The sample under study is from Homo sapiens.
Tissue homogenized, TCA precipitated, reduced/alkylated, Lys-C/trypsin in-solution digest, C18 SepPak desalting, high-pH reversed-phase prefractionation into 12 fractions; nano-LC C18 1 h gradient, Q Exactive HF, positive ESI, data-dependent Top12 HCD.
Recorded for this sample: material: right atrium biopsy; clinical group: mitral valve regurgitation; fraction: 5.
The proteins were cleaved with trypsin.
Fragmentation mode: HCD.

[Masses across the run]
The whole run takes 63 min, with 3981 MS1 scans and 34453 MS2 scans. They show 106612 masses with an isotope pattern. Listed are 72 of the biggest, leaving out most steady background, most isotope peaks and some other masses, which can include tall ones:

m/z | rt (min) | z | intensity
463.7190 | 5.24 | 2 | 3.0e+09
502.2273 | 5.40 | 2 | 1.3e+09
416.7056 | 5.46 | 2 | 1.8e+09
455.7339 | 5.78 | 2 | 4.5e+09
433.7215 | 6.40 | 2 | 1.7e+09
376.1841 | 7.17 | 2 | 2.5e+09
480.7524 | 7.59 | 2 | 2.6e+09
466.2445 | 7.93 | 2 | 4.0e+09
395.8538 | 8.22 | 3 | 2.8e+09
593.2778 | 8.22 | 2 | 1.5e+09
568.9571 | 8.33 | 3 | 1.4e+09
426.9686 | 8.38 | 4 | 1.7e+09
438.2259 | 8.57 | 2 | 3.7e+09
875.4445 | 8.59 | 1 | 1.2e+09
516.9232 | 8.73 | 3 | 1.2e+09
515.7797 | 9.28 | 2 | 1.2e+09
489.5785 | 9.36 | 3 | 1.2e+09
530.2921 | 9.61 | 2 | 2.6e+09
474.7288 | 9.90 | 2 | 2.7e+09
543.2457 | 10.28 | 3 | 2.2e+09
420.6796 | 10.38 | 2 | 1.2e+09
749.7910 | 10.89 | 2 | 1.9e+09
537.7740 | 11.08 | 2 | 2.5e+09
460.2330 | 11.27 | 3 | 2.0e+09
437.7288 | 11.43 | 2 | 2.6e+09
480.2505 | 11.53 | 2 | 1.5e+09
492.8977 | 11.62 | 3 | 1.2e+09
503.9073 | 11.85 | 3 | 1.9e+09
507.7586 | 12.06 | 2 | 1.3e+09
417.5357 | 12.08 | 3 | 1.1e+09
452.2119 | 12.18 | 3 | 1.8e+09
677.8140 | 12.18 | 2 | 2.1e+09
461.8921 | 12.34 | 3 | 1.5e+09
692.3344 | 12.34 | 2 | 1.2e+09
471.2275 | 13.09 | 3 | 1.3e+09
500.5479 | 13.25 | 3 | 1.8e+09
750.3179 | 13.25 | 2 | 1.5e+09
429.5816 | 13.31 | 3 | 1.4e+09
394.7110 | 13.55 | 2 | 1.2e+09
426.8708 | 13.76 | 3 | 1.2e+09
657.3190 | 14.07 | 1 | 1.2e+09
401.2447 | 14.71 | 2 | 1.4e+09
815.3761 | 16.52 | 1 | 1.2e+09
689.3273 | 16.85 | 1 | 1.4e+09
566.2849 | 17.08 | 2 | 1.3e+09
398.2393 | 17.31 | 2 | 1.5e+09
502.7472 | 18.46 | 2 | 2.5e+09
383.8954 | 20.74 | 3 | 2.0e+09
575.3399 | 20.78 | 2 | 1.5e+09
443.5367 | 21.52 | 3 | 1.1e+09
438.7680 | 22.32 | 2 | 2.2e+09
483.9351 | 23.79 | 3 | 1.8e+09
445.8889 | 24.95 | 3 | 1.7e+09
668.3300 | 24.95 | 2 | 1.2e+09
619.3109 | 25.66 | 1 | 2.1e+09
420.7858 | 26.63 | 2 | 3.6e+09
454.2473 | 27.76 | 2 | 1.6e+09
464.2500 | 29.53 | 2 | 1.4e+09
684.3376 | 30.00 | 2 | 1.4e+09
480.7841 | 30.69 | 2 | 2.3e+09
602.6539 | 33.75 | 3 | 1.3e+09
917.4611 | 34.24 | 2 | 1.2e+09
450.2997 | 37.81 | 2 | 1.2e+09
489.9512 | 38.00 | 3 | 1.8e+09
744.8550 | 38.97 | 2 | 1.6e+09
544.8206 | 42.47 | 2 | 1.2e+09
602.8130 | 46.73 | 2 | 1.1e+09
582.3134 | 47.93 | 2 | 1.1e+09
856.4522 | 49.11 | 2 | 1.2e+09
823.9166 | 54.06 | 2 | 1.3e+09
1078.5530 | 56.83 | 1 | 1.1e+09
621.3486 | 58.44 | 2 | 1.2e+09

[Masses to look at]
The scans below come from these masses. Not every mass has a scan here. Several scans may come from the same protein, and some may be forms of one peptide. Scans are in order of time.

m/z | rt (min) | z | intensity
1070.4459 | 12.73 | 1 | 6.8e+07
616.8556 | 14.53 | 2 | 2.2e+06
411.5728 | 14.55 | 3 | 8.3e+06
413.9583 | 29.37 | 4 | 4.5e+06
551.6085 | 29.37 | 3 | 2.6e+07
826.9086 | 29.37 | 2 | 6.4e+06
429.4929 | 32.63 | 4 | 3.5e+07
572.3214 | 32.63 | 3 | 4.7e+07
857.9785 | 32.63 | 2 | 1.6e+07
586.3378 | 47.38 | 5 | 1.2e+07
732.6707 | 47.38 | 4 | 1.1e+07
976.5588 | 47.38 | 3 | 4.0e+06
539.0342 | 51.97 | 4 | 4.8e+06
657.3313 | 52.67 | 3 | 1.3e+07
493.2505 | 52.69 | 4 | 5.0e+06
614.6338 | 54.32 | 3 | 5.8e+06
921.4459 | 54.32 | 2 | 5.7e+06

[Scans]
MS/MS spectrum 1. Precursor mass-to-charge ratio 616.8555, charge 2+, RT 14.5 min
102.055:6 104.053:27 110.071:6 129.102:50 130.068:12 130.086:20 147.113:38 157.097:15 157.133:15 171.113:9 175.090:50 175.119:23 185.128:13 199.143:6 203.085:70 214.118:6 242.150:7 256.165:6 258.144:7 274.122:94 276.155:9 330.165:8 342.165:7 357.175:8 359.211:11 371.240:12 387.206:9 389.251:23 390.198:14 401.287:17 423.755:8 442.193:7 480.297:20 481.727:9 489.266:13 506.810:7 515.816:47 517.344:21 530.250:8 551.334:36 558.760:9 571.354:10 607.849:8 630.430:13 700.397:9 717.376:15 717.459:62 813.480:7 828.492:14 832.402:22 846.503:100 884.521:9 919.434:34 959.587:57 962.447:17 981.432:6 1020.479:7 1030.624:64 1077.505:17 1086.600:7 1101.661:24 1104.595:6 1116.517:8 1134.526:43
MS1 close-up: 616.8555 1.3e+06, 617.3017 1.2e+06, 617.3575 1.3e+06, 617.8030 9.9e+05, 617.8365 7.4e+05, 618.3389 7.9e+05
Possible peptides:
#1 MAALESLKGGKK [very strong, 99%]
Protein: Myomesin-1 (MYOM1, P52179)
Fragment matches: 102.055 imm E, 104.053 imm M, 129.102 y1-H2O, 130.086 y1-NH3, 147.113 y1, 157.133 AL-CO internal, 175.090 a2, 185.128 AL internal, 203.085 b2, 256.165 AAL internal, 274.122 b3, 330.165 LES internal, 359.211 a4, 371.240 y4-H2O, 387.206 b4, 389.251 y4, 423.755 y8²⁺, 480.297 y9²⁺, 506.810 y10-H2O²⁺, 515.816 y10²⁺, 517.344 y5, 551.334 y11²⁺, 607.849 prec-H2O²⁺, 630.430 y6, 717.459 y7, 828.492 y8-H2O, 846.503 y8, 959.587 y9, 1030.624 y10, 1086.600 b11, 1101.661 y11
Another precursor seems to contribute: VGGTSDVEVNEK (2+), giving 157.097 b2, 214.118 b3, 276.155 y2, 390.198 y3, 489.266 y4, 717.376 y6, 832.402 y7, 919.434 y8, 1020.479 y9, 1077.505 y10, 1134.526 y11

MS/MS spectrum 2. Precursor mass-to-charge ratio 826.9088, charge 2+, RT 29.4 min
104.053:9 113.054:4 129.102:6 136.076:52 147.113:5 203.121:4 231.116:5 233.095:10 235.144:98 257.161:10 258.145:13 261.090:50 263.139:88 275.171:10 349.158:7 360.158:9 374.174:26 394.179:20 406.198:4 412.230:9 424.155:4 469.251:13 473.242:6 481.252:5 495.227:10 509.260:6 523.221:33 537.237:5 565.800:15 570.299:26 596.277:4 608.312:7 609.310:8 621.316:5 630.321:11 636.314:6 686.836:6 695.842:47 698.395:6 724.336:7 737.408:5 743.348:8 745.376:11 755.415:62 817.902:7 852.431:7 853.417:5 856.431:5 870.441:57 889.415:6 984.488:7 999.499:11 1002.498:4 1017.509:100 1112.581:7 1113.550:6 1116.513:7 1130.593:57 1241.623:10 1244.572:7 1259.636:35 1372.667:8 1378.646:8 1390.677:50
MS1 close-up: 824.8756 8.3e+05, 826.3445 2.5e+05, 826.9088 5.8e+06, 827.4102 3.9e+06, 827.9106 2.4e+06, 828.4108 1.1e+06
Possible peptides:
#1 YVMELFDGKTGHQK [very strong, 99%]
Protein: Myomesin-1 (MYOM1, P52179)
Fragment matches: 104.053 imm M, 129.102 y1-H2O, 136.076 imm Y, 147.113 y1, 203.121 VM-CO internal, 231.116 VM internal, 233.095 ME-CO internal, 235.144 a2, 257.161 y2-H2O, 258.145 y2-NH3, 261.090 ME internal, 263.139 b2, 275.171 y2, 360.158 VME internal, 374.174 MEL internal, 394.179 b3, 412.230 y3, 469.251 y4, 473.242 VMEL internal, 495.227 a4, 509.260 y9²⁺, 523.221 b4, 565.800 y10²⁺, 570.299 y5, 621.316 y11-H2O²⁺, 630.321 y11²⁺, 686.836 y12-H2O²⁺, 695.842 y12²⁺, 698.395 y6, 737.408 y7-H2O, 745.376 y13²⁺, 755.415 y7, 817.902 prec-H2O²⁺, 852.431 y8-H2O, 853.417 y8-NH3, 870.441 y8, 999.499 y9-H2O, 1017.509 y9, 1112.581 y10-H2O, 1130.593 y10, 1241.623 y11-H2O, 1259.636 y11, 1372.667 y12-H2O, 1378.646 b12, 1390.677 y12

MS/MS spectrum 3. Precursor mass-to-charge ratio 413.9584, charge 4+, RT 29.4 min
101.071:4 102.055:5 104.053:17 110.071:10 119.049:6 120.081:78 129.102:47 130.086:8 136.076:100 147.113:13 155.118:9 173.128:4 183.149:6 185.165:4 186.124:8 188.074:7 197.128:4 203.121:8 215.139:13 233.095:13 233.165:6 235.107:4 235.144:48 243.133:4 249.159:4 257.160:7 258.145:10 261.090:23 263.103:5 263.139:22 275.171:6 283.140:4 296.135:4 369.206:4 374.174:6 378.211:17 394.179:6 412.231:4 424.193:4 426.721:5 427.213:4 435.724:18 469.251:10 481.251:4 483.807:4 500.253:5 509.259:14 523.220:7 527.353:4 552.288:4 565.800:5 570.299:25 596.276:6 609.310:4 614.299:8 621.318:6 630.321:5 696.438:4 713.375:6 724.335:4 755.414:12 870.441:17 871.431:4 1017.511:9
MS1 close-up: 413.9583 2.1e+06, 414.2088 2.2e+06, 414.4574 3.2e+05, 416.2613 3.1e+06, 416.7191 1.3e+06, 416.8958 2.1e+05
The same neutral mass as scan 2, in a different charge state and at about the same time. Recurring here: scan 2's y4, y5, y7, y8, y9, y9²⁺, y10²⁺ and y11²⁺.
Possible peptides:
#1 YVMELFDGKTGHQK [very strong, 99%]
Protein: Myomesin-1 (MYOM1, P52179)
Fragment matches: 101.071 imm Q, 102.055 imm E, 104.053 imm M, 110.071 imm H, 120.081 imm F, 129.102 y1-H2O, 130.086 y1-NH3, 136.076 imm Y, 147.113 y1, 186.124 GK internal, 215.139 EL-CO internal, 233.095 ME-CO internal, 235.107 FD-CO internal, 235.144 a2, 243.133 EL internal, 257.160 y2-H2O, 258.145 y2-NH3, 261.090 ME internal, 263.103 FD internal, 263.139 b2, 275.171 y2, 296.135 TGH internal, 369.206 y7-H2O²⁺, 374.174 MEL internal, 378.211 y7²⁺, 394.179 b3, 412.231 y3, 424.193 TGHQ internal, 426.721 y8-H2O²⁺, 427.213 y8-NH3²⁺, 435.724 y8²⁺, 469.251 y4, 500.253 y9-H2O²⁺, 509.259 y9²⁺, 523.220 b4, 552.288 y5-H2O, 565.800 y10²⁺, 570.299 y5, 621.318 y11-H2O²⁺, 630.321 y11²⁺, 755.414 y7, 870.441 y8, 1017.511 y9

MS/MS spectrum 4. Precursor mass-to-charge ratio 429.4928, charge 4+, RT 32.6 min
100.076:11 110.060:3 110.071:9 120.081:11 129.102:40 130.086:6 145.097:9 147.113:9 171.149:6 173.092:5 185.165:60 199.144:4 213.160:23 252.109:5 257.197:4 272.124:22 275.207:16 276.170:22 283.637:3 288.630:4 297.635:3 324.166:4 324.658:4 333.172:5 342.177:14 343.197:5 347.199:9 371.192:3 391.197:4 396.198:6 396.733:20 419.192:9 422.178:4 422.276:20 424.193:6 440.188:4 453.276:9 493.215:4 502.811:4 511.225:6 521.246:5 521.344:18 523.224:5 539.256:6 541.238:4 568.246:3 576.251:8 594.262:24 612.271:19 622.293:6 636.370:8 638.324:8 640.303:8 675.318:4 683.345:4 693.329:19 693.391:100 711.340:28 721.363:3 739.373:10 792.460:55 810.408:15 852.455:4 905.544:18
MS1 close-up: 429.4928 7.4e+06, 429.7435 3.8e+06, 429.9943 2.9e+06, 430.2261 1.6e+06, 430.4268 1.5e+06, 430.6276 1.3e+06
Possible peptides:
#1 ATNHSTVVLVGDVFKK [very strong, 99%]
Protein: Myomesin-1 (MYOM1, P52179)
Fragment matches: 110.071 imm H, 120.081 imm F, 129.102 y1-H2O, 130.086 y1-NH3, 145.097 a2, 147.113 y1, 171.149 VV-CO internal, 173.092 b2, 185.165 VL-CO internal, 199.144 VV internal, 213.160 VL internal, 252.109 NH internal, 257.197 y2-H2O, 272.124 VGD internal, 275.207 y2, 276.170 FK internal, 297.635 b6-H2O²⁺, 347.199 y6²⁺, 371.192 VGDV internal, 396.198 a4, 396.733 y7²⁺, 419.192 GDVF internal, 422.276 y3, 424.193 b4, 440.188 TNHS internal, 453.276 y8²⁺, 493.215 b5-H2O, 502.811 y9²⁺, 511.225 b5, 521.344 y4, 594.262 b6-H2O, 612.271 b6, 636.370 y5, 683.345 a7, 693.329 b7-H2O, 693.391 y6, 711.340 b7, 792.460 y7, 810.408 b8, 905.544 y8

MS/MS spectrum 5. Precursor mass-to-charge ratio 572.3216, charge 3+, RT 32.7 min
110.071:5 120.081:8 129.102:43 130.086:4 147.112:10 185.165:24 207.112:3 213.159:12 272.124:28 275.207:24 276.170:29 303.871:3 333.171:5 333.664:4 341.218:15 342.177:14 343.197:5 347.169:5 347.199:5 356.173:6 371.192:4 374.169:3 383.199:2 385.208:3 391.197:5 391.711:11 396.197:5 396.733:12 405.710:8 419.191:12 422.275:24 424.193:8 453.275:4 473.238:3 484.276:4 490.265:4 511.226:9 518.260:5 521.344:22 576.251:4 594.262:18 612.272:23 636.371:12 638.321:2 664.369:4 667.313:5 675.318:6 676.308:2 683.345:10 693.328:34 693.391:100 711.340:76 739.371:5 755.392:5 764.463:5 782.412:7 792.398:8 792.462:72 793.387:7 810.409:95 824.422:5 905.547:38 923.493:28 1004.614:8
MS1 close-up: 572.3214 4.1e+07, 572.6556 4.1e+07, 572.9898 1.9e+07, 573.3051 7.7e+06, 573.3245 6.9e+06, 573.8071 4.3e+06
Same neutral mass as scan 4, in a different charge state and at about the same time. Recurring here: scan 4's y4, y5, y6, y6²⁺, y7, y7²⁺, y8 and y8²⁺.
Possible peptides:
#1 ATNHSTVVLVGDVFKK [very strong, 99%]
Protein: Myomesin-1 (MYOM1, P52179)
Fragment matches: 110.071 imm H, 120.081 imm F, 129.102 y1-H2O, 130.086 y1-NH3, 147.112 y1, 185.165 VL-CO internal, 213.159 VL internal, 272.124 VGD internal, 275.207 y2, 276.170 FK internal, 347.169 b7-H2O²⁺, 347.199 y6²⁺, 356.173 b7²⁺, 371.192 VGDV internal, 385.208 LVGD internal, 396.197 a4, 396.733 y7²⁺, 405.710 b8²⁺, 419.191 GDVF internal, 422.275 y3, 424.193 b4, 453.275 y8²⁺, 490.265 DVFK internal, 511.226 b5, 521.344 y4, 594.262 b6-H2O, 612.272 b6, 636.371 y5, 683.345 a7, 693.328 b7-H2O, 693.391 y6, 711.340 b7, 782.412 a8, 792.398 b8-H2O, 792.462 y7, 793.387 b8-NH3, 810.409 b8, 905.547 y8, 923.493 b9, 1004.614 y9

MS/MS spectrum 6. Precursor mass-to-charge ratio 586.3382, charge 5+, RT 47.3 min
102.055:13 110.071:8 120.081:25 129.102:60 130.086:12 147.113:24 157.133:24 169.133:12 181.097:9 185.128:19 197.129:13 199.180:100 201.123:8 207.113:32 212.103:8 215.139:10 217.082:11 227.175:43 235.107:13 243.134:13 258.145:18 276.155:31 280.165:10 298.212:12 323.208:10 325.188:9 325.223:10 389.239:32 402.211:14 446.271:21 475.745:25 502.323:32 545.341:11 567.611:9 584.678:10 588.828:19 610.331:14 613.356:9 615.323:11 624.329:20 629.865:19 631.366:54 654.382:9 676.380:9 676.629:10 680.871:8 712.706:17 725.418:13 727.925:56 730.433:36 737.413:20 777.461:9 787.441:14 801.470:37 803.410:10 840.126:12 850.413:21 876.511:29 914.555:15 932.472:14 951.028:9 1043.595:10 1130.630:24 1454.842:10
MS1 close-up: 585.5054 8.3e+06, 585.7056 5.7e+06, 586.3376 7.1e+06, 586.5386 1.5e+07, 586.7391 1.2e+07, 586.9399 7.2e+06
Possible peptides:
#1 LLALSHEHKFPTVPVKSELAVEILEK [very strong, 99%]
Protein: Myomesin-1 (MYOM1, P52179)
Fragment matches: 102.055 imm E, 110.071 imm H, 120.081 imm F, 129.102 y1-H2O, 130.086 y1-NH3, 147.113 y1, 157.133 LA-CO internal, 169.133 VP-CO internal, 185.128 LA internal, 197.129 VP internal, 199.180 a2, 201.123 LS internal, 215.139 EL-CO internal, 217.082 SE internal, 227.175 b2, 243.134 EL internal, 258.145 y2-H2O, 276.155 y2, 298.212 b3, 325.223 PVK internal, 389.239 y3, 502.323 y4, 584.678 y16³⁺, 588.828 b10²⁺, 613.356 y5-H2O, 629.865 y11²⁺, 631.366 y5, 654.382 PVKSEL internal, 727.925 y13²⁺, 730.433 y6, 737.413 b13²⁺, 777.461 y14²⁺, 801.470 y7, 876.511 y16²⁺, 914.555 y8, 1043.595 y9, 1130.630 y10, 1454.842 y13

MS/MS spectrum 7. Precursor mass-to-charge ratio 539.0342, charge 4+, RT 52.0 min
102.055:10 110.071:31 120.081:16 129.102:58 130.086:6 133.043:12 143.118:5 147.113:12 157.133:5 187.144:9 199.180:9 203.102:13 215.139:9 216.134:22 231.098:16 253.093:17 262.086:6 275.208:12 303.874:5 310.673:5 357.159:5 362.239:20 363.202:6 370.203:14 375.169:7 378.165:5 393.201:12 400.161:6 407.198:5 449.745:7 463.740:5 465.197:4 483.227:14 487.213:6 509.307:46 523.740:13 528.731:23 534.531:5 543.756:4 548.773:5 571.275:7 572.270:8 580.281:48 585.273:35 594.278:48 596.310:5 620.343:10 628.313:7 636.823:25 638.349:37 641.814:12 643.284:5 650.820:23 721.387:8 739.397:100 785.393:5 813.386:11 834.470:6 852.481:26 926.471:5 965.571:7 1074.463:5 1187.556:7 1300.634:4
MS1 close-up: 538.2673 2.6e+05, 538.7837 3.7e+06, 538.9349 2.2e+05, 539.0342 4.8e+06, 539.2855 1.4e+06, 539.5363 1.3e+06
Possible peptides:
#1 HDFKDGIC[+57.0215]TLLITEFSKK isolated at M+1 [very strong, 99%]
Protein: Myomesin-1 (MYOM1, P52179)
Fragment matches: 102.055 imm E, 110.071 imm H, 120.081 imm F, 129.102 y1-H2O, 130.086 y1-NH3, 133.043 imm C(cam), 147.113 y1, 187.144 TL-CO internal, 203.102 TE-CO internal, 215.139 TL internal, 216.134 SK internal, 231.098 TE internal, 253.093 b2, 262.086 C[+57.0215]T internal, 275.208 y2, 310.673 y5-H2O²⁺, 357.159 IC[+57.0215]T-H2O internal, 362.239 y3, 363.202 FSK internal, 370.203 y6²⁺, 375.169 IC[+57.0215]T internal, 378.165 TEF internal, 400.161 b3, 407.198 b7²⁺, 465.197 TEFS internal, 487.213 b8²⁺, 509.307 y4, 528.731 b9-H2O²⁺, 585.273 b10-H2O²⁺, 594.278 b10²⁺, 620.343 y5-H2O, 638.349 y5, 641.814 b11-H2O²⁺, 643.284 b5, 650.820 b11²⁺, 721.387 y6-H2O, 739.397 y6, 785.393 a7, 813.386 b7, 834.470 y7-H2O, 852.481 y7, 965.571 y8, 1074.463 b9, 1187.556 b10, 1300.634 b11

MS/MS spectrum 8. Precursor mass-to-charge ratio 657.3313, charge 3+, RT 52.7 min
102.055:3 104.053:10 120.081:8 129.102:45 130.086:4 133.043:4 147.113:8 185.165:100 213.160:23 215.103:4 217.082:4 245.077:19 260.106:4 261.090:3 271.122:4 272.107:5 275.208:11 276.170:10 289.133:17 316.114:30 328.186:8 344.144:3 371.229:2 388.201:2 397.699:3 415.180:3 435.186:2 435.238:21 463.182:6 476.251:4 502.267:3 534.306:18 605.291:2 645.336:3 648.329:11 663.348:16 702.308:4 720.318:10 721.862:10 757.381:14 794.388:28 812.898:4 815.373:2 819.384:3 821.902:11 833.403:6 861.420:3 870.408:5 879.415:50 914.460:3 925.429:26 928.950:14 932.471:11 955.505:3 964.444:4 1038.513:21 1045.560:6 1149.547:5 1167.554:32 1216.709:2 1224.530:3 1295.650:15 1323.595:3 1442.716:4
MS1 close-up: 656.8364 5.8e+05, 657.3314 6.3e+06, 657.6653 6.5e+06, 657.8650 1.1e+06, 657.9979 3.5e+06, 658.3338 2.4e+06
Possible peptides:
#1 LVDEAFKELMMEVC[+57.0215]KK [very strong, 99%]
Protein: Myomesin-1 (MYOM1, P52179)
Fragment matches: 102.055 imm E, 104.053 imm M, 120.081 imm F, 129.102 y1-H2O, 130.086 y1-NH3, 133.043 imm C(cam), 147.113 y1, 185.165 a2, 213.160 b2, 215.103 VD internal, 217.082 DE-CO internal, 245.077 DE internal, 260.106 VC[+57.0215] internal, 261.090 ME internal, 275.208 y2, 276.170 FK internal, 289.133 C[+57.0215]K internal, 316.114 DEA internal, 328.186 b3, 344.144 VDE internal, 371.229 KEL internal, 388.201 VC[+57.0215]K internal, 397.699 y6²⁺, 415.180 VDEA internal, 435.238 y3, 463.182 DEAF internal, 476.251 EAFK internal, 502.267 KELM internal, 534.306 y4, 645.336 y5-H2O, 648.329 y10²⁺, 663.348 y5, 721.862 y11²⁺, 757.381 y12²⁺, 794.388 y6, 812.898 y13-H2O²⁺, 821.902 y13²⁺, 870.408 y14-H2O²⁺, 879.415 y14²⁺, 914.460 b8-H2O, 925.429 y7, 928.950 y15²⁺, 932.471 b8, 1038.513 y8, 1045.560 b9, 1149.547 y9-H2O, 1167.554 y9, 1295.650 y10, 1442.716 y11

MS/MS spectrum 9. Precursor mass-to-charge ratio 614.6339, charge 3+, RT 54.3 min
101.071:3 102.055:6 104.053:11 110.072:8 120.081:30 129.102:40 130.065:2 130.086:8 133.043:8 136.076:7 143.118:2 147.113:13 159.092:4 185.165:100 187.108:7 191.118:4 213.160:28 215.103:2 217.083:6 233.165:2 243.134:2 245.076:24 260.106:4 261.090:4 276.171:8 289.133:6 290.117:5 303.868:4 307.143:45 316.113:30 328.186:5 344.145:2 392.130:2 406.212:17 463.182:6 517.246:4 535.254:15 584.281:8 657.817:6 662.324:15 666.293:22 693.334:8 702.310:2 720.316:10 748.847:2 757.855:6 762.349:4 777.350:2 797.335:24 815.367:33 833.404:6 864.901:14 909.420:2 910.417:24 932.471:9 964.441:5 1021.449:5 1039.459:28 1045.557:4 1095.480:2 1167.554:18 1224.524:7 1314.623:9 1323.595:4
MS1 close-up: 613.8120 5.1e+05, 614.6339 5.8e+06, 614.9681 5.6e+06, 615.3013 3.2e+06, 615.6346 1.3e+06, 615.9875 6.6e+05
Against scan 8, the neutral mass is about 128.09 Da lighter. Recurring here: that scan's b2, b3, b8, b9 and y1. Moved by the same mass: scan 8's y3 to 307.143 (y2 here), y4 to 406.212 (y3 here), y5 to 535.254 (y4 here), y6 to 666.293 (y5 here), y7 to 797.335 (y6 here).
Possible peptides:
#1 LVDEAFKELMMEVC[+57.0215]K [very strong, 99%]
Protein: Myomesin-1 (MYOM1, P52179)
Fragment matches: 102.055 imm E, 104.053 imm M, 120.081 imm F, 129.102 y1-H2O, 130.086 y1-NH3, 133.043 imm C(cam), 147.113 y1, 185.165 a2, 187.108 VD-CO internal, 213.160 b2, 215.103 VD internal, 217.083 DE-CO internal, 243.134 EL internal, 245.076 DE internal, 260.106 VC[+57.0215] internal, 261.090 ME internal, 276.171 FK internal, 289.133 y2-H2O, 290.117 y2-NH3, 307.143 y2, 316.113 DEA internal, 328.186 b3, 344.145 VDE internal, 392.130 MME internal, 406.212 y3, 463.182 DEAF internal, 517.246 y4-H2O, 535.254 y4, 584.281 y9²⁺, 657.817 y10²⁺, 666.293 y5, 693.334 y11²⁺, 748.847 y12-H2O²⁺, 757.855 y12²⁺, 797.335 y6, 815.367 y13²⁺, 864.901 y14²⁺, 910.417 y7, 932.471 b8, 1021.449 y8-H2O, 1039.459 y8, 1045.557 b9, 1167.554 y9, 1314.623 y10

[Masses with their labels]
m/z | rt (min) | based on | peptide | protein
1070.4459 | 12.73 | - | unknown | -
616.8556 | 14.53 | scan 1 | MAALESLKGGKK | MYOM1
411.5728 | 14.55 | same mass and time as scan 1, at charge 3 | MAALESLKGGKK | MYOM1
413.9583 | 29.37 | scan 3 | YVMELFDGKTGHQK | MYOM1
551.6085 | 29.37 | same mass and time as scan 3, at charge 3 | YVMELFDGKTGHQK | MYOM1
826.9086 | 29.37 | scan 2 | YVMELFDGKTGHQK | MYOM1
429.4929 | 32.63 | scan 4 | ATNHSTVVLVGDVFKK | MYOM1
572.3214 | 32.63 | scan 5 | ATNHSTVVLVGDVFKK | MYOM1
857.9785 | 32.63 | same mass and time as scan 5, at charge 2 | ATNHSTVVLVGDVFKK | MYOM1
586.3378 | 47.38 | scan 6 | LLALSHEHKFPTVPVKSELAVEILEK | MYOM1
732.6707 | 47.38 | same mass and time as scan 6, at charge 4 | LLALSHEHKFPTVPVKSELAVEILEK | MYOM1
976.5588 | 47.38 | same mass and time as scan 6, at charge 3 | LLALSHEHKFPTVPVKSELAVEILEK | MYOM1
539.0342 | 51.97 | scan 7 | HDFKDGIC[+57.0215]TLLITEFSKK isolated at M+1 | MYOM1
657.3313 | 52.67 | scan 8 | LVDEAFKELMMEVC[+57.0215]KK | MYOM1
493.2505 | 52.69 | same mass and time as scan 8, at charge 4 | LVDEAFKELMMEVC[+57.0215]KK | MYOM1
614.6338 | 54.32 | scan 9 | LVDEAFKELMMEVC[+57.0215]K | MYOM1
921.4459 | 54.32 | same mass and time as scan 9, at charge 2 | LVDEAFKELMMEVC[+57.0215]K | MYOM1

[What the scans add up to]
- Scans 1, 2, 3, 4, 5, 6, 7, 8 and 9: 7 peptides of Myomesin-1 (MYOM1, P52179). These scans cover residues 1232-1257, 1325-1340, 1404-1421, 1443-1458, 1529-1542 and 1672-1683 of its 1685 residues.